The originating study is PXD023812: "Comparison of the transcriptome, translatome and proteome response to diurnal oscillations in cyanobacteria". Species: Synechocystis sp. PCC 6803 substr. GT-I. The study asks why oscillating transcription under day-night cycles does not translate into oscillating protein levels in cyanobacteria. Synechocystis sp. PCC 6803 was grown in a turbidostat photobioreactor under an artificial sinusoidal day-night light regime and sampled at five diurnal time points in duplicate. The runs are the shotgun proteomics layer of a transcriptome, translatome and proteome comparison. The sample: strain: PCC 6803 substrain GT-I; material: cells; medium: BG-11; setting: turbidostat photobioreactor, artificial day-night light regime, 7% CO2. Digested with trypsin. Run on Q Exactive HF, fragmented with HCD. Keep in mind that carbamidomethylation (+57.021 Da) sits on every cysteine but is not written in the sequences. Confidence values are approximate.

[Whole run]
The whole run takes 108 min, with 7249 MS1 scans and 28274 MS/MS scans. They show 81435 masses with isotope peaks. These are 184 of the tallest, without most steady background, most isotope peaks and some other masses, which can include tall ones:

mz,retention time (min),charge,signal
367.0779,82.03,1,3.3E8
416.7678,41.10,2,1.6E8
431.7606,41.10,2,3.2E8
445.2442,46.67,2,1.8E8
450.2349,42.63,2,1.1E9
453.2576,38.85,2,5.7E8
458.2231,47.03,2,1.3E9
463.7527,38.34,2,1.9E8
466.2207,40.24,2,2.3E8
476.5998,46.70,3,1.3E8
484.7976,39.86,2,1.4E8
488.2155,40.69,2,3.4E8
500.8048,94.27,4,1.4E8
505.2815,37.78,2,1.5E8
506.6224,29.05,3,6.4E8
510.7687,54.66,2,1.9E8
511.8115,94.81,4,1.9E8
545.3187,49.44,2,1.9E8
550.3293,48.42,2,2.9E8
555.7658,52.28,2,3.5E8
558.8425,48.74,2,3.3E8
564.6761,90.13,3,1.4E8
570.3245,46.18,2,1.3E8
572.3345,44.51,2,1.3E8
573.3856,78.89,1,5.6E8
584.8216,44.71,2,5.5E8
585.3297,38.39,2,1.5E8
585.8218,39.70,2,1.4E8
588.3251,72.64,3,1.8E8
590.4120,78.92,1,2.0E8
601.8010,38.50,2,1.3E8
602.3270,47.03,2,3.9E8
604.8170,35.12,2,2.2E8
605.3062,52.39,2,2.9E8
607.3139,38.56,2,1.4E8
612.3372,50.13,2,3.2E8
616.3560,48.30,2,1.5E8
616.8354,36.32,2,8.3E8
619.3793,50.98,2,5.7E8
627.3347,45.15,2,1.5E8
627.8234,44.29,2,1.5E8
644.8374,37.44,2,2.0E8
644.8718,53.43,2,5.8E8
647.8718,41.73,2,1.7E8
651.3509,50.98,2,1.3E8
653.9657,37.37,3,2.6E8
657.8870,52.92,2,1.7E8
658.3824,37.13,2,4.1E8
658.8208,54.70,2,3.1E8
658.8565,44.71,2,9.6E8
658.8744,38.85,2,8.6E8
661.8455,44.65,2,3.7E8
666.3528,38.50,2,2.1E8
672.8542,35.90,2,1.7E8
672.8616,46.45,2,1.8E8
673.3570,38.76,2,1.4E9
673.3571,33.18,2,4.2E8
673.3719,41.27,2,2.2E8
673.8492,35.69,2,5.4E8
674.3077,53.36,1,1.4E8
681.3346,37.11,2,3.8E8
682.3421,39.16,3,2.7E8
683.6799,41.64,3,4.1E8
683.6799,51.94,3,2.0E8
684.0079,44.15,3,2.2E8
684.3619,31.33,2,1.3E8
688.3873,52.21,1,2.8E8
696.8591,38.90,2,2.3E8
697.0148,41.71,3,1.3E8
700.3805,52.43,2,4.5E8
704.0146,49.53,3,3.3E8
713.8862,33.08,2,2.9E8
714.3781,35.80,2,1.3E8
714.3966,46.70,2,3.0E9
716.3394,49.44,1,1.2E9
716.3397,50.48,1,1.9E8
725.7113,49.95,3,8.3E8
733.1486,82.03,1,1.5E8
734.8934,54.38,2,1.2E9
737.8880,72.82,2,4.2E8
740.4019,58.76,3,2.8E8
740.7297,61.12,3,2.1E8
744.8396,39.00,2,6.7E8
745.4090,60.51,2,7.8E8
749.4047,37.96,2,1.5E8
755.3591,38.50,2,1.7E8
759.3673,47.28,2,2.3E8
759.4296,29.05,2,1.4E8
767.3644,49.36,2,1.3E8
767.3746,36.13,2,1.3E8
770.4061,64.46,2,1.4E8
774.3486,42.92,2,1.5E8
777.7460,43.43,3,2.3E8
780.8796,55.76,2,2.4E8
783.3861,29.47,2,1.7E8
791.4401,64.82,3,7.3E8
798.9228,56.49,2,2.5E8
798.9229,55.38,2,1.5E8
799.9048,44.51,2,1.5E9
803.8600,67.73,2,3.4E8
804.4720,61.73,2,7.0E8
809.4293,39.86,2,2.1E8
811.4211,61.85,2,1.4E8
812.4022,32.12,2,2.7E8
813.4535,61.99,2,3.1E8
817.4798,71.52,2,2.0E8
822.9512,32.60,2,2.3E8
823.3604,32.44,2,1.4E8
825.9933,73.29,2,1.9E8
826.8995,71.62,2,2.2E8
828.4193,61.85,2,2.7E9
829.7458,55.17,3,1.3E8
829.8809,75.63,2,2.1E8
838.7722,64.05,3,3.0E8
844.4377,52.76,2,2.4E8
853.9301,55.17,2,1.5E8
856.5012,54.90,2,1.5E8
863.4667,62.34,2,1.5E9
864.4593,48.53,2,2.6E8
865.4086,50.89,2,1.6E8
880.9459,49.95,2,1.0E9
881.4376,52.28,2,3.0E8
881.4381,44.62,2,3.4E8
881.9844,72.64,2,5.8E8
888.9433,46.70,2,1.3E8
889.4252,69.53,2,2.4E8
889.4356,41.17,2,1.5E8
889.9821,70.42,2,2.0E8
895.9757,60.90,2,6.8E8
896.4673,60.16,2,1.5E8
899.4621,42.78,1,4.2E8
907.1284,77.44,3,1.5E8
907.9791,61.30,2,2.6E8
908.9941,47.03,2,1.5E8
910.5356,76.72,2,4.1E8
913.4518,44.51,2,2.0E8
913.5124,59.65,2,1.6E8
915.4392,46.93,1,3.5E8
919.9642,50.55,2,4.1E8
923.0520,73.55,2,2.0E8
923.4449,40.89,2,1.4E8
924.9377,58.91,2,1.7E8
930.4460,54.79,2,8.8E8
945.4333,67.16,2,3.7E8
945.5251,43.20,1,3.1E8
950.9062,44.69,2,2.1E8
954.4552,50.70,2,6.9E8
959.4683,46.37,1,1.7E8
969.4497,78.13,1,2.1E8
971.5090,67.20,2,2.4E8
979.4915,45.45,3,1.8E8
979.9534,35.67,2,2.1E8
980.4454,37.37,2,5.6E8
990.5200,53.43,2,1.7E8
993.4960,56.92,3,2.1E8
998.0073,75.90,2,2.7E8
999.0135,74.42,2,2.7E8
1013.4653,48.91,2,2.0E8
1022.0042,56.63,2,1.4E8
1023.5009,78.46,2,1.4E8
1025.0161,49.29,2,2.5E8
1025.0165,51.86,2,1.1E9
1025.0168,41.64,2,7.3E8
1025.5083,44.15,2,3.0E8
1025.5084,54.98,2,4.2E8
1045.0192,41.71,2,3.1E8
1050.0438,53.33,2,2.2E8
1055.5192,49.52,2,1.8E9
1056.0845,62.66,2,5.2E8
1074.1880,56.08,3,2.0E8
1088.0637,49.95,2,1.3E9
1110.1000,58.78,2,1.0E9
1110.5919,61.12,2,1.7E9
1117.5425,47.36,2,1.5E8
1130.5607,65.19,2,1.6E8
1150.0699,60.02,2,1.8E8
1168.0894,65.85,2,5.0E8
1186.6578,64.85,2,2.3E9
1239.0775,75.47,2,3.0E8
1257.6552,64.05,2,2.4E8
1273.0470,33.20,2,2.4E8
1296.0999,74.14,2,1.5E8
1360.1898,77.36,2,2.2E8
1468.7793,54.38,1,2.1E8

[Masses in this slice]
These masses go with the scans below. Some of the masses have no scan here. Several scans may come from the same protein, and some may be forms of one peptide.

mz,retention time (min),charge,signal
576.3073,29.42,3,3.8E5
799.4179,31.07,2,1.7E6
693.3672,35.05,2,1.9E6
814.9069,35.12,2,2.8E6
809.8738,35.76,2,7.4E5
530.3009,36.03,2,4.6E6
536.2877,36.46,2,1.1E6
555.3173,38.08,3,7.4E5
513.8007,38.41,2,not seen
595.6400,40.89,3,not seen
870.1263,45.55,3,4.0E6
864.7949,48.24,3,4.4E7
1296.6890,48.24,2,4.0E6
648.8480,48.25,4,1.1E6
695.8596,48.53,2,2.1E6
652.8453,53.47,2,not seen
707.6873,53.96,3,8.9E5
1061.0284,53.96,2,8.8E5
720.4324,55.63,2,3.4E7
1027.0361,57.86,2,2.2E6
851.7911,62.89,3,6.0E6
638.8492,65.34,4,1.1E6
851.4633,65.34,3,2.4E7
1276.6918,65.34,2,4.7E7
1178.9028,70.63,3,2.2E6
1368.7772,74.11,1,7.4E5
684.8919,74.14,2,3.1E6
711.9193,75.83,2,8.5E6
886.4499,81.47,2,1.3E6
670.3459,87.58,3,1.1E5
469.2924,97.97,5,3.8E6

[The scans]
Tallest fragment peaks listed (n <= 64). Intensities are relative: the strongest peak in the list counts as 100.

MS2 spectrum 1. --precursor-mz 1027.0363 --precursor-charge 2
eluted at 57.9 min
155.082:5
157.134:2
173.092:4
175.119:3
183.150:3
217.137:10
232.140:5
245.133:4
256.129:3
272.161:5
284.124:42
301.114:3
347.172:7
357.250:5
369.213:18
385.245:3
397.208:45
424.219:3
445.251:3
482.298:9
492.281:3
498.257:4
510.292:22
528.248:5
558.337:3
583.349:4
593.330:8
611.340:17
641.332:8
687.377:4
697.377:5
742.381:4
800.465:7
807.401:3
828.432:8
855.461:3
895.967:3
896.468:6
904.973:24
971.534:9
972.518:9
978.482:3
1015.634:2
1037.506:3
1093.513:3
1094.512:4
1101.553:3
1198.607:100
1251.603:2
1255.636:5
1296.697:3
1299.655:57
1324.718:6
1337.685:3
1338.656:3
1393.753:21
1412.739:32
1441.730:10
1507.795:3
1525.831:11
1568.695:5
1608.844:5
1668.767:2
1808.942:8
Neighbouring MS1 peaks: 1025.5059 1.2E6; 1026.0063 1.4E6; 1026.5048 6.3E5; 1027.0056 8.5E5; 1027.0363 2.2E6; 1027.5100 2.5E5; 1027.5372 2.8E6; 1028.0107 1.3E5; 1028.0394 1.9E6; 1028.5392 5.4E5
What each peak is: no ion series assigned
First choice: none found

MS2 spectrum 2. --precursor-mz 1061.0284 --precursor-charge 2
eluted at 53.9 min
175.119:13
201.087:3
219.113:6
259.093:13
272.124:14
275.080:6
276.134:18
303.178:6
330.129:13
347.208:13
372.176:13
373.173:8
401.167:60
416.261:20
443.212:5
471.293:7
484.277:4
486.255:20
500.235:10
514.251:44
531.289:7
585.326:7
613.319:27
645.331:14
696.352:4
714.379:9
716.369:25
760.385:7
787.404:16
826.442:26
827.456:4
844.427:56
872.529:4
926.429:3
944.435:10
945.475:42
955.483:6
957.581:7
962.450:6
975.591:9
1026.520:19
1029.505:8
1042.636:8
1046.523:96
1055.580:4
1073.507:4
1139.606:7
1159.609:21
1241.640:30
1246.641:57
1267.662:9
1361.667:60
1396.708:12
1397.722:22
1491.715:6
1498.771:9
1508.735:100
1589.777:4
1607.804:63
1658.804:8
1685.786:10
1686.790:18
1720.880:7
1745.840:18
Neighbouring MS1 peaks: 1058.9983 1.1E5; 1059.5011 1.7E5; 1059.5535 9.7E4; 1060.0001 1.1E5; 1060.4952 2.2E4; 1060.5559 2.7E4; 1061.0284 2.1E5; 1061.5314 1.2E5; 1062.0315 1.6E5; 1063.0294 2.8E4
What each peak is: y1 +R at 175.119; y2 +Q at 303.178; y3 +L at 416.261; y4 +D at 531.289; y5 +N at 645.331; y6 +A at 716.369; y7 +A at 787.404; y8 +G at 844.427; y9 +T at 945.475; y10 +T at 1046.523; y11 +I at 1159.609; y12 +S at 1246.641; y13 +D at 1361.667; y14 +F at 1508.735; y15 +V at 1607.804; y16 +I at 1720.880; b3 +AAE at 272.124; b4 +E at 401.167; b5 +I at 514.251; b6 +V at 613.319; b7 +F at 760.385; b9 +DS at 962.450; y10-NH3 at 1029.505; y14-NH3 at 1491.715; b9-H2O at 944.435; a4 at 373.173; a5 at 486.255; a6 at 585.326; int(AE) at 201.087; int(EE) at 259.093; int(AEE) at 330.129; int(EEI) at 372.176; int(AEEI) at 443.212
First choice: AAEEIVFDSITTGAANDLQR
Estimated confidence: secure, 99%
Other possibilities: nothing close
Source protein: ATP-dependent zinc metalloprotease FtsH 4 (ftsH4, P73437)
Apparently also in the isolation window: NCFGFVEQIAEPVEQTPR (2+), giving b2 at 275.080; y7 at 826.442; y8 at 955.483; y9 at 1026.520; y10 at 1139.606; y11 at 1267.662; y12 at 1396.708

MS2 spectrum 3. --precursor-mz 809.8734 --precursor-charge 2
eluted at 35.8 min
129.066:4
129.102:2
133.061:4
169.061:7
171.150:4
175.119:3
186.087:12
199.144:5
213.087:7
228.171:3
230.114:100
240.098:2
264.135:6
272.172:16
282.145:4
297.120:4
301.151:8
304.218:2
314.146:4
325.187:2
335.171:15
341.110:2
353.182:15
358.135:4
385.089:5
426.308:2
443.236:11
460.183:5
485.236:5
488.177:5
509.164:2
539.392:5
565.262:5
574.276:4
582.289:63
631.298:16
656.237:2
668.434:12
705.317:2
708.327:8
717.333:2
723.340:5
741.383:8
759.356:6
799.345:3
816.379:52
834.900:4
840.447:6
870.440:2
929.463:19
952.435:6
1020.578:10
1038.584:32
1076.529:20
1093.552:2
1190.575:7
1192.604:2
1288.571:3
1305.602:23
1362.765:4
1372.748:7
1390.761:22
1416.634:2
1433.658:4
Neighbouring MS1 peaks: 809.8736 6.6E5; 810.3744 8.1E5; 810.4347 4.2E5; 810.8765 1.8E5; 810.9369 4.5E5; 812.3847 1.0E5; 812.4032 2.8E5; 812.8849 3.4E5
What each peak is: y1 +R at 175.119; y2 +P at 272.172; y4 +GN at 443.236; y5 +M at 574.276; y6 +G at 631.298; y7 +Q at 759.356; y8 +G at 816.379; y9 +L at 929.463; y10 +F at 1076.529; y11 +N at 1190.575; y12 +N(+0.98) at 1305.602; y13 +Q at 1433.658; y13++ at 717.333; b2 +GQ at 186.087; b3 +Q at 314.146; y8-NH3 at 799.345; y12-NH3 at 1288.571; y13-NH3 at 1416.634; b2-NH3 at 169.061; b3-NH3 at 297.120; int(QN(+0.98)N) at 358.135
First choice: GQQN(+0.98)NFLGQGMGNPR
Estimated confidence: probable, 95%
Other possibilities: nothing close
Source protein: ATP-dependent zinc metalloprotease FtsH 4 (ftsH4, P73437)

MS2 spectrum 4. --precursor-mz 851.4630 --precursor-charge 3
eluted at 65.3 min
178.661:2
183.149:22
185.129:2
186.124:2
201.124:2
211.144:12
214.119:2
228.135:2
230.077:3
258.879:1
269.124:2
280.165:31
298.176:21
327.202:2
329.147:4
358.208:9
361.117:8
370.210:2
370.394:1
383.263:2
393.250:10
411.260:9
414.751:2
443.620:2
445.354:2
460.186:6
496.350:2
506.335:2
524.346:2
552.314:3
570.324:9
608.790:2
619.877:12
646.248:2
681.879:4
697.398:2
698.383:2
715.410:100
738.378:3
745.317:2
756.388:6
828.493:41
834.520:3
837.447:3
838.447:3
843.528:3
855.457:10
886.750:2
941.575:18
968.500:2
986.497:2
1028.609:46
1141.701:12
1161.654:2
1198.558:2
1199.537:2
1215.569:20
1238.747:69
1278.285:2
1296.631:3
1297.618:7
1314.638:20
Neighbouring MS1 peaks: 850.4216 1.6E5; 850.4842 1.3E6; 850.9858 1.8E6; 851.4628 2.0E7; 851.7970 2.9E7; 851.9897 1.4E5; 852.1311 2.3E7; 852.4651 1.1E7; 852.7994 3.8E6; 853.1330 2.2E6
What each peak is: y6 at 715.410; y6++ at 358.208; y7 +L at 828.493; y7++ at 414.751; y8 +I at 941.575; y9 +S at 1028.609; y10 +I at 1141.701; y11 +P at 1238.747; y11++ at 619.877; b2 +AL at 185.129; b4 +GQ at 370.210; b6 +TV at 570.324; b8 +GE at 756.388; b9 +V at 855.457; b10 +M at 986.497; b12 +ND at 1215.569; b13 +V at 1314.638; y3-H2O++ at 186.124; y6-H2O at 697.398; y6-NH3 at 698.383; b6-H2O at 552.314; b8-H2O at 738.378; b9-H2O at 837.447; b13-H2O at 1296.631; b13-NH3 at 1297.618; int(PI-CO) at 183.149; int(TV) at 201.124; int(PI) at 211.144; int(ND) at 230.077; int(PIS-H2O) at 280.165; int(PIS) at 298.176; int(NDV) at 329.147; int(MND) at 361.117; int(PISI) at 411.260; int(VMND) at 460.186; int(PISIL) at 524.346; b9-H2O isotope at 838.447
First choice: ALGQTVGEVMNDVPISILPTQTLR
Estimated confidence: secure, 99%
Other possibilities: nothing close
Source protein: IMP dehydrogenase (guaB, Q55552)

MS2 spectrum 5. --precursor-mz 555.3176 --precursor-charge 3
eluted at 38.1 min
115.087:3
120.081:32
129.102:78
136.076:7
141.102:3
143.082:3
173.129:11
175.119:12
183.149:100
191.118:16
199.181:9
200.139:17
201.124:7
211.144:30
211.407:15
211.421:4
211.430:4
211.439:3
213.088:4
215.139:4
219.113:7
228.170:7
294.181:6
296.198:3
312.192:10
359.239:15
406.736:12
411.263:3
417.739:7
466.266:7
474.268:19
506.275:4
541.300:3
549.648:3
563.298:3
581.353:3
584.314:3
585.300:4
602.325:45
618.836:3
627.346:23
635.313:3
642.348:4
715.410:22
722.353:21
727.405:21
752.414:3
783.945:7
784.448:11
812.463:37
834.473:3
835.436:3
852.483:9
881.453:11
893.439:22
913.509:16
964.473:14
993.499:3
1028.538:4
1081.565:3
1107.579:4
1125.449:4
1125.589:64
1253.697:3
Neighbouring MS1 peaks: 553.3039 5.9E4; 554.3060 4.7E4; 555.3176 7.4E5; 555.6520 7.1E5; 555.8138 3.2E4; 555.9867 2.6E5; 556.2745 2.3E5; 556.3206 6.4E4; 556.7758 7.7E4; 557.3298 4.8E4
What each peak is: y1 +R at 175.119; y3 +AI at 359.239; y4 +D at 474.268; y5 +Q at 602.325; y6 +L at 715.410; y7 +P at 812.463; y7++ at 406.736; y8 +T at 913.509; y9 +D at 1028.538; y10 +P at 1125.589; y10++ at 563.298; y11++ +K at 627.346; y13++ +TV at 727.405; y14++ +I at 783.945; b2 +PI at 211.144; b3 +T at 312.192; b4 +V at 411.263; b8 at 852.483; y5-H2O at 584.314; y5-NH3 at 585.300; y10-H2O at 1107.579; y11-NH3++ at 618.836; b3-H2O at 294.181; b8-H2O at 834.473; b8-H2O++ at 417.739; b9-H2O++ at 466.266; a2 at 183.149; int(TV-CO) at 173.129; int(TV) at 201.124; int(PD) at 213.088; int(IT) at 215.139; int(VK) at 228.170; y14++ isotope at 784.448
First choice: PITVKPDTPLQDAIR
Estimated confidence: secure, 99%
Other possibilities: nothing close
Source protein: IMP dehydrogenase (guaB, Q55552)

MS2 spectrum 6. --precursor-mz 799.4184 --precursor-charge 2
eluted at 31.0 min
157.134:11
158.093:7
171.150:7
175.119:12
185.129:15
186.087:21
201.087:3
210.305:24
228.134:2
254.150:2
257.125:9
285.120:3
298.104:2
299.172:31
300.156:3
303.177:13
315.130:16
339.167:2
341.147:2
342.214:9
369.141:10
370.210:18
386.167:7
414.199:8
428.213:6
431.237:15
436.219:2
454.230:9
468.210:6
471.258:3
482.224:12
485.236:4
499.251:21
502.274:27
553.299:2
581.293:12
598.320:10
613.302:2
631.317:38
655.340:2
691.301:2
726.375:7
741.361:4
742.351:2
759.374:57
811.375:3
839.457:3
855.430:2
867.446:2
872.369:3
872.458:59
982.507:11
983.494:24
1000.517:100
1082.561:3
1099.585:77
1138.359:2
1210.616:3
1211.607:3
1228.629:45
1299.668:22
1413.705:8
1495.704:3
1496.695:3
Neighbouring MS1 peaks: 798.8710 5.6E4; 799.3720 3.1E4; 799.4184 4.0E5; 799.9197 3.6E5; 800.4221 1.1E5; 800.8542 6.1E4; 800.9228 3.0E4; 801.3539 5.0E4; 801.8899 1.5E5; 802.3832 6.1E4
What each peak is: y1 +R at 175.119; y2 +Q at 303.177; y3 +Q at 431.237; y4 +A at 502.274; y5 +E at 631.317; y6 +Q at 759.374; y7 +L at 872.458; y8 +Q at 1000.517; y9 +V at 1099.585; y10 +E at 1228.629; y11 +A at 1299.668; y12 +N at 1413.705; b2 +LA at 185.129; b3 +N at 299.172; b4 +A at 370.210; b5 +E at 499.251; b6 +V at 598.320; b7 +Q at 726.375; b8 +L at 839.457; y1-NH3 at 158.093; y5-H2O at 613.302; y6-H2O at 741.361; y6-NH3 at 742.351; y7-NH3 at 855.430; y8-H2O at 982.507; y8-NH3 at 983.494; y9-NH3 at 1082.561; y10-H2O at 1210.616; y10-NH3 at 1211.607; b5-NH3 at 482.224; b6-NH3 at 581.293; a2 at 157.134; a4 at 342.214; a5 at 471.258; int(AN) at 186.087; int(AE) at 201.087; int(VQ) at 228.134; int(QQ) at 257.125; int(AEV) at 300.156; int(NAE) at 315.130; int(ANAE) at 386.167; int(NAEV) at 414.199; int(AEVQ) at 428.213
First choice: LANAEVQLQEAQQR
Estimated confidence: secure, 99%
Other possibilities: nothing close
Source protein: Slr1276 protein (slr1276, P74188)

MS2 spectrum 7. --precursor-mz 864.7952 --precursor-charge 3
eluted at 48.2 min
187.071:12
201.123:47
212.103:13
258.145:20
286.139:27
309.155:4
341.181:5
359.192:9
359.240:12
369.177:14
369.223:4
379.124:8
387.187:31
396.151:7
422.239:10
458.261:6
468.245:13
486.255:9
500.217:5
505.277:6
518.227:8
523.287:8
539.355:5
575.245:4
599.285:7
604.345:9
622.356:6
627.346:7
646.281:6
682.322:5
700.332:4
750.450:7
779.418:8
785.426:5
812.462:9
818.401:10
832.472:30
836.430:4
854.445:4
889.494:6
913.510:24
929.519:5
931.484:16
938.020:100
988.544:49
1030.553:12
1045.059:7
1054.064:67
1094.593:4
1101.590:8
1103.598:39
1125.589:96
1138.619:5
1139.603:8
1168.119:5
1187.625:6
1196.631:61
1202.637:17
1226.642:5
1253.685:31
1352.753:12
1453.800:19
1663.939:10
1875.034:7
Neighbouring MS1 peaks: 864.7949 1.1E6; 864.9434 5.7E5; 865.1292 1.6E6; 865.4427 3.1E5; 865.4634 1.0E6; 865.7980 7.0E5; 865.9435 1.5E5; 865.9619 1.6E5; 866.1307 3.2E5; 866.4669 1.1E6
Compared with scan 5, the neutral mass is about 928.43 Da heavier. Shared peaks include that scan's y3, y7, y8, y10 and y11++.
What each peak is: y3 +AIR at 359.240; y7 at 812.462; y8 +T at 913.510; y10 +PD at 1125.589; y11 +K at 1253.685; y11++ at 627.346; y12 +V at 1352.753; y13 +T at 1453.800; y15 +PI at 1663.939; y15++ at 832.472; y16++ +N at 889.494; y17 +P at 1875.034; y17++ at 938.020; y18++ +T at 988.544; y19++ +M at 1054.064; y20++ +V at 1103.598; y21++ +E at 1168.119; y22++ +G at 1196.631; b2 +TV at 201.123; b3 +G at 258.145; b4 +E at 387.187; b5 +V at 486.255; y19-H2O++ at 1045.059; y20-H2O++ at 1094.593; y22-H2O++ at 1187.625; b4-H2O at 369.177; b5-H2O at 468.245; b6-H2O at 599.285; b7-H2O at 700.332; a4 at 359.192; a5 at 458.261; int(GE) at 187.071; int(PN) at 212.103; int(VGE) at 286.139; int(PNP) at 309.155; int(KPD) at 341.181; int(PNPI) at 422.239; int(PNPIT) at 523.287; int(PITVK) at 539.355; int(PNPITV) at 622.356
First choice: TVGEVMTPNPITVKPDTPLQDAIR
Estimated confidence: secure, 99%
Other possibilities: nothing close
Source protein: IMP dehydrogenase (guaB, Q55552)

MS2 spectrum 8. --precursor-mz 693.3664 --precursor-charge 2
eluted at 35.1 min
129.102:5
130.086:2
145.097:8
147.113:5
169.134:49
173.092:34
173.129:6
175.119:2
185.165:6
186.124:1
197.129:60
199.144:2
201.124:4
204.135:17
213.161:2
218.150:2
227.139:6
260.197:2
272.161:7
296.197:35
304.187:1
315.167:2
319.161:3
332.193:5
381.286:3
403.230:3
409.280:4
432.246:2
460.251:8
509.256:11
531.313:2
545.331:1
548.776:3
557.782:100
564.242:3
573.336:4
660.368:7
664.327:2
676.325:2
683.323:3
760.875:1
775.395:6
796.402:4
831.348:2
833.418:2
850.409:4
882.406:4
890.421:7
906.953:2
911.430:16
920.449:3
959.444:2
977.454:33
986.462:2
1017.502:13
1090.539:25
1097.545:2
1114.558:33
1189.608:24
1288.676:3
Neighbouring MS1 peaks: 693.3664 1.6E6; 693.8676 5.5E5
What each peak is: y1 +K at 147.113; y2 +A at 218.150; y3 +N at 332.193; y4 +A at 403.230; y5 +G at 460.251; y6 +L at 573.336; y7 +S at 660.368; y8 +D at 775.395; y9 +D at 890.421; y10 +S at 977.454; y11 +I at 1090.539; y12 +V at 1189.608; y13 +V at 1288.676; b2 +PV at 197.129; b3 +V at 296.197; b4 +I at 409.280; y1-H2O at 129.102; y1-NH3 at 130.086; y2-NH3 at 201.124; y3-NH3 at 315.167; y10-H2O at 959.444; a2 at 169.134; a4 at 381.286; int(VI-CO) at 185.165; int(VV) at 199.144; int(VI) at 213.161
First choice: PVVISDDSLGANAK
Estimated confidence: secure, 99%
Other possibilities: nothing close
Source protein: Slr1276 protein (slr1276, P74188)

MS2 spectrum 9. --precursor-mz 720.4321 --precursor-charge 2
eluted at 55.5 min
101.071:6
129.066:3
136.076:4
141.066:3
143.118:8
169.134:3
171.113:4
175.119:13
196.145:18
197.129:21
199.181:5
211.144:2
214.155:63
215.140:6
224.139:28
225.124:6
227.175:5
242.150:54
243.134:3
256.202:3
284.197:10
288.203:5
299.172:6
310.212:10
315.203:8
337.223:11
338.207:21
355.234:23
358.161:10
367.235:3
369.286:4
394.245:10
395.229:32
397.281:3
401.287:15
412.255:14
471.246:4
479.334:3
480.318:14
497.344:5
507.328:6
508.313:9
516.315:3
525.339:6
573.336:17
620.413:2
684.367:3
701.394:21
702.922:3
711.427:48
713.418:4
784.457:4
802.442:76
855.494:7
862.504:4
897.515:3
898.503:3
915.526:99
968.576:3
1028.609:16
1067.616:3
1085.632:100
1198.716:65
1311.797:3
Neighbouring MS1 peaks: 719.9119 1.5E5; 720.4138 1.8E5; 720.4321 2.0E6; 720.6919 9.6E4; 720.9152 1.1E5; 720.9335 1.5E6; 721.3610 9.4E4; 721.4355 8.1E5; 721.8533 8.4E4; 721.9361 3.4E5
What each peak is: y1 +R at 175.119; y2 +I at 288.203; y3 +I at 401.287; y4 +D at 516.315; y5 +G at 573.336; y6 +Q at 701.394; y7 +T at 802.442; y8 +L at 915.526; y9 +I at 1028.609; y10 +G at 1085.632; y11 +I at 1198.716; y12 +L at 1311.797; b2 +QL at 242.150; b3 +I at 355.234; b4 +G at 412.255; b5 +I at 525.339; y6-NH3 at 684.367; y8-H2O at 897.515; y8-NH3 at 898.503; y10-H2O at 1067.616; b2-H2O at 224.139; b2-NH3 at 225.124; b3-H2O at 337.223; b3-NH3 at 338.207; b4-H2O at 394.245; b4-NH3 at 395.229; b5-H2O at 507.328; b5-NH3 at 508.313; b6-H2O at 620.413; a1 at 101.071; a2 at 214.155; a5 at 497.344; precursor-H2O++ at 711.427; int(IG-CO) at 143.118; int(IG) at 171.113; int(LT-H2O) at 197.129; int(LI-CO) at 199.181; int(LT) at 215.140; int(LI) at 227.175; int(LIG) at 284.197; int(LIGI) at 397.281
First choice: QLIGILTQGDIIR
Estimated confidence: secure, 99%
Other possibilities: nothing close
Source protein: IMP dehydrogenase (guaB, Q55552)

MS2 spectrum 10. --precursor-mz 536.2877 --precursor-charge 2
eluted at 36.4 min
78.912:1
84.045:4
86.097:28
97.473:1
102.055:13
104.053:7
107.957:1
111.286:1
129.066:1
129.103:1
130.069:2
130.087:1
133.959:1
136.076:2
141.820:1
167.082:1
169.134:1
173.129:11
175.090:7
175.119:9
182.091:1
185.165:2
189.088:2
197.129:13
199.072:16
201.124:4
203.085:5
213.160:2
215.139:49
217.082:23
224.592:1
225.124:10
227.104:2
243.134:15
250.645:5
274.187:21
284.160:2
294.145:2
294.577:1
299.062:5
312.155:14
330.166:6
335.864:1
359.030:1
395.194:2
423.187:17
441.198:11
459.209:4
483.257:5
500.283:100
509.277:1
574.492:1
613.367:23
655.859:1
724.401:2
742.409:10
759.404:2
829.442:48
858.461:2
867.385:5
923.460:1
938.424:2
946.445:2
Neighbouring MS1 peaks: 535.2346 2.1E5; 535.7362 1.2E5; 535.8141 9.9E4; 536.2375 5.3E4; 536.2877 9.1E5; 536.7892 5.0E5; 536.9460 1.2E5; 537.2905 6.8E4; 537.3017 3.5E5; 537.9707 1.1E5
What each peak is: y1 +R at 175.119; y2 +V at 274.187; y4 +PE at 500.283; y4++ at 250.645; y5 +I at 613.367; y6 +E at 742.409; y7 +S at 829.442; b2 +EL at 243.134; b3 +S at 330.166; b4 +E at 459.209; y4-NH3 at 483.257; y6-H2O at 724.401; b2-H2O at 225.124; b3-H2O at 312.155; b4-H2O at 441.198; a1 at 102.055; a2 at 215.139; int(LS-CO) at 173.129; int(SE-CO) at 189.088; int(SE-H2O) at 199.072; int(LS) at 201.124; int(SE) at 217.082; int(PE) at 227.104; immonium E-H2O at 84.045; immonium L/I at 86.097
First choice: ELSEIPEVR
Estimated confidence: secure, 99%
Other possibilities: nothing close
Source protein: Slr1097 protein (slr1097, P72741)

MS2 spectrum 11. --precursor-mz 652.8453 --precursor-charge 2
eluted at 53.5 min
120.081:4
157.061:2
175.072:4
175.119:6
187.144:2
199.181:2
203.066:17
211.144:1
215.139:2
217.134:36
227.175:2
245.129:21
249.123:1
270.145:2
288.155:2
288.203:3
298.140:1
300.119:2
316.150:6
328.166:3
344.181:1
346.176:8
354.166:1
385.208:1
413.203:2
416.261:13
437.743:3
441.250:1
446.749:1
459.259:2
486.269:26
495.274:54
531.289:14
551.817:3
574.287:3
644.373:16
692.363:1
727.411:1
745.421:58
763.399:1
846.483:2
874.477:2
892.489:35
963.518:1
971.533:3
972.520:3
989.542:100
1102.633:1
What each peak is: y1 +R at 175.119; y2 +L at 288.203; y3 +Q at 416.261; y4 +D at 531.289; y5 +L at 644.373; y6 +T at 745.421; y7 +F at 892.489; y7++ at 446.749; y8 +P at 989.542; y8++ at 495.274; y9 +I at 1102.633; y9++ at 551.817; b2 +SD at 203.066; b3 +I at 316.150; b4 +P at 413.203; y6-H2O at 727.411; y7-H2O at 874.477; y7-H2O++ at 437.743; y8-H2O at 971.533; y8-NH3 at 972.520; y8-H2O++ at 486.269; b3-H2O at 298.140; a2 at 175.072; a3 at 288.155; a4 at 385.208; int(TL-CO) at 187.144; int(IP) at 211.144; int(TL) at 215.139; int(PF-CO) at 217.134; int(PF) at 245.129; int(FT) at 249.123; int(PFT-H2O) at 328.166; int(PFT) at 346.176; int(IPFT) at 459.259; int(PFTLD) at 574.287; immonium F at 120.081
First choice: SDIPFTLDQLR
Estimated confidence: secure, 99%
Other possibilities: nothing close
Source protein: Probable RuBisCO transcriptional regulator (rbcR, P73123)

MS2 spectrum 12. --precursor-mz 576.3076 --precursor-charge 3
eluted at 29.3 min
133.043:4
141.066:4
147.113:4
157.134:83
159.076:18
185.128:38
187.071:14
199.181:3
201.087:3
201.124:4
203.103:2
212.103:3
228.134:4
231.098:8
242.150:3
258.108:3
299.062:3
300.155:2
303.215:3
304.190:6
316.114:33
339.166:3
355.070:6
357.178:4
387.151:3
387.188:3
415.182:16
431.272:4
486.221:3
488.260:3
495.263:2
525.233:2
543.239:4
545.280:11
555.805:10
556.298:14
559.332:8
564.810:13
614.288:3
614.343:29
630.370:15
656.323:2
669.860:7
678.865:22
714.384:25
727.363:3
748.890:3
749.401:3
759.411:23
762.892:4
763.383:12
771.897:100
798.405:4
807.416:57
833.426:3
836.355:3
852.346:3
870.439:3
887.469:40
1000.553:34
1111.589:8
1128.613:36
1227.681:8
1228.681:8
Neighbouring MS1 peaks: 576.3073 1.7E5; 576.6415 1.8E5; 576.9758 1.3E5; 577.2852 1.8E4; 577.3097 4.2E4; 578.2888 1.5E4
What each peak is: y1 +K at 147.113; y2 +R at 303.215; y3 +Q at 431.272; y4 +Q at 559.332; y5 +A at 630.370; y6 +E at 759.411; y7 +Q at 887.469; y8 +L at 1000.553; y9 +Q at 1128.613; y9++ at 564.810; y10 +V at 1227.681; y10++ at 614.343; y11++ +E at 678.865; y12++ +A at 714.384; y13++ +N(+0.98) at 771.897; y14++ +A at 807.416; b2 +LA at 185.128; b3 +N(+0.98) at 300.155; b7 at 727.363; y7-NH3 at 870.439; y9-NH3 at 1111.589; y9-H2O++ at 555.805; y9-NH3++ at 556.298; y11-H2O++ at 669.860; y13-H2O++ at 762.892; y13-NH3++ at 763.383; y14-H2O++ at 798.405; a2 at 157.134; int(AN(+0.98)-CO) at 159.076; int(AN(+0.98)) at 187.071; int(AE) at 201.087; int(VQ) at 228.134; int(QL) at 242.150; int(QE) at 258.108; int(N(+0.98)AE) at 316.114; int(EVQ-H2O) at 339.166; int(EVQ) at 357.178; int(AN(+0.98)AE) at 387.151; int(N(+0.98)AEV) at 415.182; y10 isotope at 1228.681
First choice: LAN(+0.98)AEVQLQEAQQRK
Estimated confidence: secure, 99%
Other possibilities: nothing close
Source protein: Slr1276 protein (slr1276, P74188)

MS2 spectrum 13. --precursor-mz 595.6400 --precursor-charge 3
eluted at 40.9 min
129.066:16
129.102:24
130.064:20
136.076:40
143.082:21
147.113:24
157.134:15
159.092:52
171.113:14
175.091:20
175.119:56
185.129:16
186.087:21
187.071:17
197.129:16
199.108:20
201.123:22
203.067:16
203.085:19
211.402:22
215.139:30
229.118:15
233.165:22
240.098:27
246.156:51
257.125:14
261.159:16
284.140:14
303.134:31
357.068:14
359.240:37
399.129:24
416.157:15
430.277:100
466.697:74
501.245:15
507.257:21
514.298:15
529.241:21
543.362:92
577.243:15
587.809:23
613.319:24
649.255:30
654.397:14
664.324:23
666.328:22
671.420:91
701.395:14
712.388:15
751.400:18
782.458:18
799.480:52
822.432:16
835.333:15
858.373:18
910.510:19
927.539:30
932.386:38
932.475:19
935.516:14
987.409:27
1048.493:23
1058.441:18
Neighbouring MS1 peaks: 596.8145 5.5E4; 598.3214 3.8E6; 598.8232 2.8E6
What each peak is: y1 +R at 175.119; y2 +A at 246.156; y3 +I at 359.240; y4 +A at 430.277; y5 +L at 543.362; y6 +Q at 671.420; y7 +Q at 799.480; y8 +Q at 927.539; b4 at 416.157; b5 +L at 529.241; b9 at 858.373; y6-NH3 at 654.397; y7-NH3 at 782.458; y8-NH3 at 910.510; a5 at 501.245; immonium W at 159.092
First choice: WGGDLSGGQQQQLAIAR
Estimated confidence: secure, 99%
Other possibilities: nothing close
Source protein: High-affinity branched-chain amino acid transport ATP-binding protein (braG or livF, Q55753)

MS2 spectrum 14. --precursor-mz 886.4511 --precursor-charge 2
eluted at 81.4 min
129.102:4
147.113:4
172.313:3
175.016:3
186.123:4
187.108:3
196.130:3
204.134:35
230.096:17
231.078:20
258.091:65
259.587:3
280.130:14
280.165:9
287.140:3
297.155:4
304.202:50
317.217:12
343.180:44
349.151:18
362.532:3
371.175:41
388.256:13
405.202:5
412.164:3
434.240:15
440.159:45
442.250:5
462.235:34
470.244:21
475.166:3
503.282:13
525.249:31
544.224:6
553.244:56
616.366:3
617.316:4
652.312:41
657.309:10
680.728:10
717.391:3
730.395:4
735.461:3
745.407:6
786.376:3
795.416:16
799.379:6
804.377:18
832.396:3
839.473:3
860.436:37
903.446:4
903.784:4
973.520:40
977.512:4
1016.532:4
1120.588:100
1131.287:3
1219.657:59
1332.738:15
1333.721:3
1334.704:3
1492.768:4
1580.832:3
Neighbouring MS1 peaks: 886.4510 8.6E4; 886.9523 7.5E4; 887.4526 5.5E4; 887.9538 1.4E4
What each peak is: y1 +K at 147.113; y2 +G at 204.134; y3 +I at 317.217; y4 +A at 388.256; y5 +D at 503.282; y6 +L at 616.366; y7 +E at 745.407; y8 +D at 860.436; y9 +I at 973.520; y10 +F at 1120.588; y11 +V at 1219.657; y12 +I at 1332.738; y13 +C at 1492.768; y14++ +P at 795.416; b3 +(-17.03)-QAP at 280.130; b4 +C at 440.159; b5 +I at 553.244; b6 +V at 652.312; b7 +F at 799.379; y1-H2O at 129.102; y2-H2O at 186.123; y2-NH3 at 187.108; a4 at 412.164; a5 at 525.249; int(PC-CO) at 230.096; int(PC) at 258.091; int(PCI) at 371.175; int(PCIV) at 470.244; int(PCIVF) at 617.316; int(PCIVFI) at 730.395
First choice: (-17.03)-QAPCIVFIDELDAIGK
Estimated confidence: secure, 99%
Other possibilities: nothing close
Source protein: ATP-dependent zinc metalloprotease FtsH 4 (ftsH4, P73437)

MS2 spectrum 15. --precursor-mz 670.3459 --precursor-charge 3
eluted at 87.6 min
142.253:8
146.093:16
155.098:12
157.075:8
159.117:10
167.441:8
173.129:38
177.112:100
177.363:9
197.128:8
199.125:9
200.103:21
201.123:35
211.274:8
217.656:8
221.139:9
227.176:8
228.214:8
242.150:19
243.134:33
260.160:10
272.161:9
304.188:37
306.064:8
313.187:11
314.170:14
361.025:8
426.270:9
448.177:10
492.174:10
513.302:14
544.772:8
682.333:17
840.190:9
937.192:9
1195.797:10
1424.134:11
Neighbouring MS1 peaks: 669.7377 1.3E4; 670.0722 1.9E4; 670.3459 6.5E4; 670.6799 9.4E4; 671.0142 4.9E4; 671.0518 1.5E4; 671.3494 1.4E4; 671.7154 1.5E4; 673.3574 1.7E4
What each peak is: y2 +QL at 260.160; b2 +SL at 201.123; b3 +A at 272.161; b5 +QL at 513.302; y2-H2O at 242.150; y2-NH3 at 243.134; y3-H2O at 313.187; y3-NH3 at 314.170; y4-H2O at 426.270; a2 at 173.129; int(DDNF) at 492.174
First choice: SLAQLLGYDLDDNFLAQL
Estimated confidence: uncertain, 60%
Other possibilities: nothing close
Source protein: Slr1097 protein (slr1097, P72741), if the peptide is right

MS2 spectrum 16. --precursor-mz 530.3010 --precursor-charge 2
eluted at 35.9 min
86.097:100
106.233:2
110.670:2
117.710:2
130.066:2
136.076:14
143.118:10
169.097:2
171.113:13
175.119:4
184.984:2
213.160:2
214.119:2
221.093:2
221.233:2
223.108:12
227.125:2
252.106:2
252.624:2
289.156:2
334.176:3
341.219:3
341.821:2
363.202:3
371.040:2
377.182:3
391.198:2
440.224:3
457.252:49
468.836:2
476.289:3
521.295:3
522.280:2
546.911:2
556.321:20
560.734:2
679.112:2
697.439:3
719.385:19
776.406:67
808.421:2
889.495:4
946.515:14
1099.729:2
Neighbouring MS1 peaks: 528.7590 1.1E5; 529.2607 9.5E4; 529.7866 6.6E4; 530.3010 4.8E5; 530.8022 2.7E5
What each peak is: y1 +R at 175.119; y4 +PQG at 457.252; y5 +V at 556.321; y6 +Y at 719.385; y7 +G at 776.406; y8 +I at 889.495; y9 +G at 946.515; b2 +LG at 171.113; b4 +IG at 341.219; y4-NH3 at 440.224; a2 at 143.118; precursor-H2O++ at 521.295; int(GY) at 221.093; int(IGY) at 334.176; int(GIGY) at 391.198; immonium L/I at 86.097; immonium Y at 136.076
First choice: LGIGYVPQGR
Estimated confidence: secure, 99%
Other possibilities: nothing close
Source protein: High-affinity branched-chain amino acid transport ATP-binding protein (braG or livF, Q55753)

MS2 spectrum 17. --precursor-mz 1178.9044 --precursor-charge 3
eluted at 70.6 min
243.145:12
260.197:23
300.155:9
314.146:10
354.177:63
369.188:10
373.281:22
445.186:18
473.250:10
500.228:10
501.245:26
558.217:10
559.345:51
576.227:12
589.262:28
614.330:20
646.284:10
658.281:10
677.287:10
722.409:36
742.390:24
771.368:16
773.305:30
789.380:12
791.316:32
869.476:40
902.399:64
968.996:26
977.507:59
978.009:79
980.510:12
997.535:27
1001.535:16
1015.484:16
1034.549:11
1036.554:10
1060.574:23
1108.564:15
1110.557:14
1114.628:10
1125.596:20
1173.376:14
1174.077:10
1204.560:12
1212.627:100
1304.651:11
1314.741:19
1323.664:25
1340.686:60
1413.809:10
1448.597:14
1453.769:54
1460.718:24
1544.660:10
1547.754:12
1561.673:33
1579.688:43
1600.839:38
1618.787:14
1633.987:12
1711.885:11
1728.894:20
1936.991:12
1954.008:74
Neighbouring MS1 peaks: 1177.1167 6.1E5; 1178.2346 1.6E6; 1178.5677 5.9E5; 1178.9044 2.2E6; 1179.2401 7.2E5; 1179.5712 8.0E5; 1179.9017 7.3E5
What each peak is: y2 +LK at 260.197; y3 +L at 373.281; y5 +GE at 559.345; y6 +Y at 722.409; y7 +F at 869.476; y8 +Q at 997.535; y9 +Q at 1125.596; y10 +S at 1212.627; y11 +Q at 1340.686; y12 +L at 1453.769; y13 +F at 1600.839; y14 +Q at 1728.894; y16 +PQ at 1954.008; y16++ at 977.507; b5 at 314.146; b6 +M at 445.186; b7 +M at 576.227; b10 +GSA at 791.316; b17 at 1579.688; y8-NH3 at 980.510; y9-NH3 at 1108.564; y11-NH3 at 1323.664; y16-NH3 at 1936.991; y16-NH3++ at 968.996; b7-H2O at 558.217; b10-H2O at 773.305; b16-H2O at 1448.597; b17-H2O at 1561.673; int(GEL) at 300.155; int(PQQ) at 354.177; int(PQQF) at 501.245; int(PQSFE) at 589.262; int(PQQFL) at 614.330; int(PQQFLQ) at 742.390; y16++ isotope at 978.009
First choice: GGAGAMMGSAPQSFESLPQQFLQSQQFYGELLK at M+2
Estimated confidence: secure, 99%
Other possibilities: nothing close
Source protein: Poly(3-hydroxyalkanoate) polymerase subunit PhaE (phaE, P73389)

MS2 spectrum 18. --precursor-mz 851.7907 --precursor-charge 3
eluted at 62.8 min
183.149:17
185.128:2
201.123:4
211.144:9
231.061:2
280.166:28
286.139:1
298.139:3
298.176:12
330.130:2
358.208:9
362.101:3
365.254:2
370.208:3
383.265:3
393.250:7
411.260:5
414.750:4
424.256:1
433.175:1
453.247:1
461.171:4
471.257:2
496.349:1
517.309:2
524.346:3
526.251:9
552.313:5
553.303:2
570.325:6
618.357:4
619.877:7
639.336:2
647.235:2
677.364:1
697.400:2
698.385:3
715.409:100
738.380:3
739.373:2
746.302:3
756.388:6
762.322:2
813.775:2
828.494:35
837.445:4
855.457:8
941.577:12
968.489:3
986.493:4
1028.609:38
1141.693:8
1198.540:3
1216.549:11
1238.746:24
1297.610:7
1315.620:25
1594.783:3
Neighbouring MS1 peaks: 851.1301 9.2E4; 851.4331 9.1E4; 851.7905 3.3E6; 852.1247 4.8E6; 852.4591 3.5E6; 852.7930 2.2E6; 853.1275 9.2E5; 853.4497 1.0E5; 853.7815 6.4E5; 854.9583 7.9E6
Against scan 4, the neutral mass is about 0.98 Da heavier. Recurring here: scan 4's y6++, y7, y7++, y8, y9, y10, y11 and y11++. Shifted by that mass: that scan's b12 to 1216.549, b13 to 1315.620.
What each peak is: y4 at 517.309; y5 +T at 618.357; y6 +P at 715.409; y6++ at 358.208; y7 +L at 828.494; y7++ at 414.750; y8 +I at 941.577; y9 +S at 1028.609; y10 +I at 1141.693; y11 +P at 1238.746; y11++ at 619.877; b2 +AL at 185.128; b4 +GQ at 370.208; b5 +T at 471.257; b6 +V at 570.325; b8 +GE at 756.388; b9 +V at 855.457; b10 +M at 986.493; b12 +N(+0.98)D at 1216.549; b13 +V at 1315.620; y6-H2O at 697.400; y6-NH3 at 698.385; b5-H2O at 453.247; b6-H2O at 552.313; b6-NH3 at 553.303; b8-H2O at 738.380; b9-H2O at 837.445; b10-H2O at 968.489; b12-H2O at 1198.540; b13-H2O at 1297.610; b16-H2O at 1594.783; int(PI-CO) at 183.149; int(TV) at 201.123; int(PI) at 211.144; int(N(+0.98)D) at 231.061; int(PIS-H2O) at 280.166; int(VGE) at 286.139; int(PIS) at 298.176; int(N(+0.98)DV) at 330.130; int(MN(+0.98)D) at 362.101; int(PISI) at 411.260; int(VMN(+0.98)D) at 461.171; int(PISIL) at 524.346
First choice: ALGQTVGEVMN(+0.98)DVPISILPTQTLR
Estimated confidence: probable, 95%
Other possibilities: nothing close
Source protein: IMP dehydrogenase (guaB, Q55552)

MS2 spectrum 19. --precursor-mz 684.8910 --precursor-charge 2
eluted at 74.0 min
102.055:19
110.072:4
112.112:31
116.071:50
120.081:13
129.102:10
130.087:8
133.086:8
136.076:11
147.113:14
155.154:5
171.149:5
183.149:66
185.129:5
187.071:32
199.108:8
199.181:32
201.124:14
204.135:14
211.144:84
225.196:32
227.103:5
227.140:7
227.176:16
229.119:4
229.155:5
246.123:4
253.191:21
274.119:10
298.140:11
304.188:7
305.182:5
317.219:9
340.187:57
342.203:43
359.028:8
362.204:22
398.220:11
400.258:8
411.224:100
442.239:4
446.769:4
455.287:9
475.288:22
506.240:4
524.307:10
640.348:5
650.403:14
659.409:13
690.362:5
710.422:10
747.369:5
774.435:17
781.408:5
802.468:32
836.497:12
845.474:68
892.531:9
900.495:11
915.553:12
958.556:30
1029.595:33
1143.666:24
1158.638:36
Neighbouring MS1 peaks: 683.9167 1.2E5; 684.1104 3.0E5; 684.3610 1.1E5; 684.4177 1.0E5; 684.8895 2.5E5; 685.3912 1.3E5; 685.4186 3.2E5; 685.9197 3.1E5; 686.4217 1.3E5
What each peak is: y1 +K at 147.113; y2 +G at 204.135; y3 +T at 305.182; y4 +G at 362.204; y5 +L at 475.288; y7 +AI at 659.409; y8 +D at 774.435; y9 +A at 845.474; y10 +I at 958.556; y11 +A at 1029.595; y12 +E at 1158.638; b2 +(+26.02)-LA at 211.144; b3 +E at 340.187; b4 +A at 411.224; b5 +I at 524.307; b8 +ADA at 781.408; y1-H2O at 129.102; y1-NH3 at 130.087; a1 at 112.112; a2 at 183.149; int(AI) at 185.129; int(AD) at 187.071; int(IL-CO) at 199.181; int(IL) at 227.176; immonium E at 102.055
First choice: (+26.02)-LAEAIADAILGTGK
Estimated confidence: probable, 85%
Other possibilities: nothing close
Source protein: Probable dihydroneopterin aldolase (folB, P74342)

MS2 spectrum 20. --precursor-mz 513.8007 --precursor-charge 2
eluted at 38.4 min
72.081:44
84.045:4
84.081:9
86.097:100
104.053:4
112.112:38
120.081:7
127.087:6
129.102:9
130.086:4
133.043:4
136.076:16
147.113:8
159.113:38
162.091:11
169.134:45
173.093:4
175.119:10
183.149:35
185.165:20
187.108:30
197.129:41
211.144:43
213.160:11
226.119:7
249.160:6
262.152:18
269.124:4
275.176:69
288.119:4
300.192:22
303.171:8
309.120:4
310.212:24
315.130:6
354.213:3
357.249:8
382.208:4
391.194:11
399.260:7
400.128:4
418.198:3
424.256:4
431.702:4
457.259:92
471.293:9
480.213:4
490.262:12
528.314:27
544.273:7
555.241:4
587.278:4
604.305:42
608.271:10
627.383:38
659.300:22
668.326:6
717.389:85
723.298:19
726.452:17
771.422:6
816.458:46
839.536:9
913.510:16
What each peak is: y1 +R at 175.119; y2 +S at 262.152; y3 +E at 391.194; y4 +V at 490.262; y5 +N at 604.305; y6 +L at 717.389; y7 +V at 816.458; y8 +P at 913.510; y8++ at 457.259; b2 +LP at 211.144; b3 +V at 310.212; y5-NH3 at 587.278; a2 at 183.149; int(PV-CO) at 169.134; int(VL-CO) at 185.165; int(PV) at 197.129; int(VL) at 213.160; int(PVLN) at 424.256; immonium V at 72.081; immonium E-H2O at 84.045; immonium L/I at 86.097
First choice: LPVLNVESR
Estimated confidence: secure, 99%
Other possibilities: nothing close
Source protein: IMP dehydrogenase (guaB, Q55552)
Apparently also in the isolation window: SVIVVGPNLK (2+), giving y1 at 147.113; b2 at 187.108; b3 at 300.192; b4 at 399.260; y4 at 471.293; y5 at 528.314; y6 at 627.383; y7 at 726.452; y8 at 839.536

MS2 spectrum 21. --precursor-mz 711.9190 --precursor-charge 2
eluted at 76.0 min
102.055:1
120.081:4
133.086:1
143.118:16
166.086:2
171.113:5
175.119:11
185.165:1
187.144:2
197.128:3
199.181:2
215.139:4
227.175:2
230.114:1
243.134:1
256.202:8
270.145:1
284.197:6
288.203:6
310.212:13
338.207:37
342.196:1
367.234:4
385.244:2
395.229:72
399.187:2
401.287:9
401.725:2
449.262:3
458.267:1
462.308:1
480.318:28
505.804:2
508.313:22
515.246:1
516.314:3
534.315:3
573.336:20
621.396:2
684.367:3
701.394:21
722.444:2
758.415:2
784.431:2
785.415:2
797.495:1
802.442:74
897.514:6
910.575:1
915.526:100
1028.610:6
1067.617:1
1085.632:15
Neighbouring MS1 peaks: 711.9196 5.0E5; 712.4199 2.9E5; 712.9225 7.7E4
Relative to scan 9, this peptide measures about 17.03 Da lighter. Shared peaks include scan 9's y3, y4, y5, y6, y7, y8, y9 and y10. Moved by the same mass: scan 9's b3 to 338.207, b4 to 395.229, b5 to 508.313.
What each peak is: y1 +R at 175.119; y2 +I at 288.203; y3 +I at 401.287; y4 +D at 516.314; y5 +G at 573.336; y6 +Q at 701.394; y7 +T at 802.442; y7++ at 401.725; y8 +L at 915.526; y8++ at 458.267; y9 +I at 1028.610; y10 +G at 1085.632; b3 +(-17.03)-QLI at 338.207; b4 +G at 395.229; b5 +I at 508.313; b6 +L at 621.396; b7 +T at 722.444; y6-NH3 at 684.367; y6-H2O++ at 342.196; y7-H2O at 784.431; y7-NH3 at 785.415; y8-H2O at 897.514; y8-H2O++ at 449.262; y9-H2O++ at 505.804; y10-H2O at 1067.617; y10-H2O++ at 534.315; a2 at 197.128; a3 at 310.212; a4 at 367.234; a5 at 480.318; int(IG-CO) at 143.118; int(IG) at 171.113; int(LT-CO) at 187.144; int(LI-CO) at 199.181; int(LT) at 215.139; int(LI) at 227.175; int(TQ) at 230.114; int(LIG) at 284.197; int(GILT) at 385.244
First choice: (-17.03)-QLIGILTQGDIIR
Estimated confidence: secure, 99%
Other possibilities: nothing close
Source protein: IMP dehydrogenase (guaB, Q55552)

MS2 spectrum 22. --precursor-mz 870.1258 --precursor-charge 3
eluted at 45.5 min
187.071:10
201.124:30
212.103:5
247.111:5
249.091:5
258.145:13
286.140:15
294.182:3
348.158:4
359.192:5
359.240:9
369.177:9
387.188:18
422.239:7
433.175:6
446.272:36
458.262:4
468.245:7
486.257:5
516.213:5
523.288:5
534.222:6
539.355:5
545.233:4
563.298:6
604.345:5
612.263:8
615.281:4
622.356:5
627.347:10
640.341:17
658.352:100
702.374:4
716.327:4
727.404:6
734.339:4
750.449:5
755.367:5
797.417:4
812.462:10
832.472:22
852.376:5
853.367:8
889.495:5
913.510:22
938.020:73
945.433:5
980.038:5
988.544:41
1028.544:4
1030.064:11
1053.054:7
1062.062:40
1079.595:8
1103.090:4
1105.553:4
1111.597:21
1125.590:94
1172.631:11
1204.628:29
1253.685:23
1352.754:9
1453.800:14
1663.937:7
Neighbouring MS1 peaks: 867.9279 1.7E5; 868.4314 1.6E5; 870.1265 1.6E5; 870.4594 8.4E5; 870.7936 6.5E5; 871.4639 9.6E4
Compared with scan 7, this peptide measures about 15.99 Da heavier. Recurring here: that scan's y11++, y12, y13, y15, y15++, y16++, y17++ and y18++. Shifted by that mass, divided by the ion's charge: that scan's y19++ to 1062.062, y20++ to 1111.597, y22++ to 1204.628.
What each peak is: y3 +AIR at 359.240; y7 at 812.462; y8 +T at 913.510; y9 +D at 1028.544; y10 +P at 1125.590; y10++ at 563.298; y11 +K at 1253.685; y11++ at 627.347; y12 +V at 1352.754; y13 +T at 1453.800; y13++ at 727.404; y15 +PI at 1663.937; y15++ at 832.472; y16++ +N at 889.495; y17++ +P at 938.020; y18++ +T at 988.544; y19++ +M(+15.99) at 1062.062; y20++ +V at 1111.597; y22++ +GE at 1204.628; b2 +TV at 201.124; b3 +G at 258.145; b4 +E at 387.188; b5 +V at 486.257; b7 +M(+15.99)T at 734.339; b9 +PN at 945.433; y18-NH3++ at 980.038; y19-CH4SO++ at 1030.064; y19-H2O++ at 1053.054; y20-CH4SO++ at 1079.595; y20-NH3++ at 1103.090; y22-CH4SO++ at 1172.631; b4-H2O at 369.177; b5-H2O at 468.245; b6-H2O at 615.281; b7-H2O at 716.327; a4 at 359.192; a5 at 458.262; int(GE) at 187.071; int(PN) at 212.103; int(VM(+15.99)) at 247.111; int(M(+15.99)T) at 249.091; int(VGE) at 286.140; int(VM(+15.99)T) at 348.158; int(PNPI) at 422.239; int(GEVM(+15.99)) at 433.175; int(PNPIT) at 523.288; int(PITVK) at 539.355; int(PNPITV) at 622.356
First choice: TVGEVM(+15.99)TPNPITVKPDTPLQDAIR
Estimated confidence: secure, 99%
Other possibilities: nothing close
Source protein: IMP dehydrogenase (guaB, Q55552)

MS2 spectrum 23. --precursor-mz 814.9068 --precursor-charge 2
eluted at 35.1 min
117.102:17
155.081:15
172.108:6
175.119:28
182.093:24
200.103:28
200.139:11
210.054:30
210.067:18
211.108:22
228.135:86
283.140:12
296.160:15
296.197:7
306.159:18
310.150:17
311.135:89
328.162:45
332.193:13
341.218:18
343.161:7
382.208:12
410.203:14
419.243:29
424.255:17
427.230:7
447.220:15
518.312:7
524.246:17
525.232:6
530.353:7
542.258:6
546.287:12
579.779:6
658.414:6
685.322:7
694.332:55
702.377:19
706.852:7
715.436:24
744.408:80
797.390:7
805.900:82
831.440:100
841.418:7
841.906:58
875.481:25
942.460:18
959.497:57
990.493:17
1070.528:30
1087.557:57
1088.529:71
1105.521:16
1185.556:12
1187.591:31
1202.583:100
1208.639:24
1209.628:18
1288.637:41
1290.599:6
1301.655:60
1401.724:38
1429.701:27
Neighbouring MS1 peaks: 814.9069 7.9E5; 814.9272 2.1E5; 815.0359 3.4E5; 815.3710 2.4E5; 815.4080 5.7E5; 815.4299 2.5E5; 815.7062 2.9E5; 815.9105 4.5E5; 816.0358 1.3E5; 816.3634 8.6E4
What each peak is: y1 +R at 175.119; y2 +M at 306.159; y3 +L at 419.243; y4 +V at 518.312; y6 +PE at 744.408; y7 +S at 831.440; y8 +Q at 959.497; y9 +Q at 1087.557; y10 +D at 1202.583; y11 +V at 1301.655; y12 +Q at 1429.701; b2 +QA at 200.103; b3 +Q at 328.162; b4 +V at 427.230; b5 +D at 542.258; y9-NH3 at 1070.528; y10-NH3 at 1185.556; y12-NH3++ at 706.852; b2-H2O at 182.093; b3-H2O at 310.150; b3-NH3 at 311.135; b4-NH3 at 410.203; b5-H2O at 524.246; b5-NH3 at 525.232; a2 at 172.108; precursor-H2O++ at 805.900; int(QV-CO) at 200.139; int(QV) at 228.135; int(QVD) at 343.161
First choice: QAQVDQQSPEVLMR
Estimated confidence: secure, 99%
Other possibilities: nothing close
Source protein: Slr1276 protein (slr1276, P74188)

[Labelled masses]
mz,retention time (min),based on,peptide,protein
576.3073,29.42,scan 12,LAN(+0.98)AEVQLQEAQQRK,Slr1276 protein (P74188)
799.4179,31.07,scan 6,LANAEVQLQEAQQR,Slr1276 protein (P74188)
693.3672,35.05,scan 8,PVVISDDSLGANAK,Slr1276 protein (P74188)
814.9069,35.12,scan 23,QAQVDQQSPEVLMR,Slr1276 protein (P74188)
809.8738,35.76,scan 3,GQQN(+0.98)NFLGQGMGNPR,ftsH4
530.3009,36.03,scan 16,LGIGYVPQGR,braG or livF
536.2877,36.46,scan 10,ELSEIPEVR,Slr1097 protein (P72741)
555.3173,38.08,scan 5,PITVKPDTPLQDAIR,guaB
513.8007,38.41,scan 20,LPVLNVESR,guaB
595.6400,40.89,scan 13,WGGDLSGGQQQQLAIAR,braG or livF
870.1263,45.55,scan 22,TVGEVM(+15.99)TPNPITVKPDTPLQDAIR,guaB
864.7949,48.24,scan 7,TVGEVMTPNPITVKPDTPLQDAIR,guaB
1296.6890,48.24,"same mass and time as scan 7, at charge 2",TVGEVMTPNPITVKPDTPLQDAIR,guaB
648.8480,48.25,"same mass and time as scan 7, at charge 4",TVGEVMTPNPITVKPDTPLQDAIR,guaB
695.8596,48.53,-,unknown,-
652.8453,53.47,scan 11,SDIPFTLDQLR,rbcR
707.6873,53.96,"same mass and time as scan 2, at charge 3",AAEEIVFDSITTGAANDLQR,ftsH4
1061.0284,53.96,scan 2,AAEEIVFDSITTGAANDLQR,ftsH4
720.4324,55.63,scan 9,QLIGILTQGDIIR,guaB
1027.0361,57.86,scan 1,unknown,-
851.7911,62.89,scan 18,ALGQTVGEVMN(+0.98)DVPISILPTQTLR,guaB
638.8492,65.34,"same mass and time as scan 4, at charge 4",ALGQTVGEVMNDVPISILPTQTLR,guaB
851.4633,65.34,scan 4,ALGQTVGEVMNDVPISILPTQTLR,guaB
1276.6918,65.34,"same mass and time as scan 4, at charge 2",ALGQTVGEVMNDVPISILPTQTLR,guaB
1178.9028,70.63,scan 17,GGAGAMMGSAPQSFESLPQQFLQSQQFYGELLK at M+2,phaE
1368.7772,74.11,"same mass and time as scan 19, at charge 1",(+26.02)-LAEAIADAILGTGK,folB
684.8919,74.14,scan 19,(+26.02)-LAEAIADAILGTGK,folB
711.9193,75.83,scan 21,(-17.03)-QLIGILTQGDIIR,guaB
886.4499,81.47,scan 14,(-17.03)-QAPCIVFIDELDAIGK,ftsH4
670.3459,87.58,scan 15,SLAQLLGYDLDDNFLAQL (uncertain),"Slr1097 protein (P72741), if the peptide is right"
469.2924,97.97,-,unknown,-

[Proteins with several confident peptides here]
- Scans 2, 3 and 14: 3 peptides of ATP-dependent zinc metalloprotease FtsH 4 (ftsH4, P73437). These scans cover residues 265-280, 499-518 and 544-558 of its 628 residues.
- Scans 4, 5, 7, 9, 18, 20, 21 and 22: 5 peptides of IMP dehydrogenase (guaB, Q55552). These scans cover residues 4-27, 90-113 and 127-148 of its 155 residues.
- Scans 6, 8, 12 and 23: 4 peptides of Slr1276 protein (slr1276, P74188). These scans cover residues 76-89, 91-105 and 145-158 of its 275 residues.
- Scans 13 and 16: 2 peptides of High-affinity branched-chain amino acid transport ATP-binding protein (braG or livF, Q55753). These scans cover residues 92-101 and 148-164 of its 249 residues.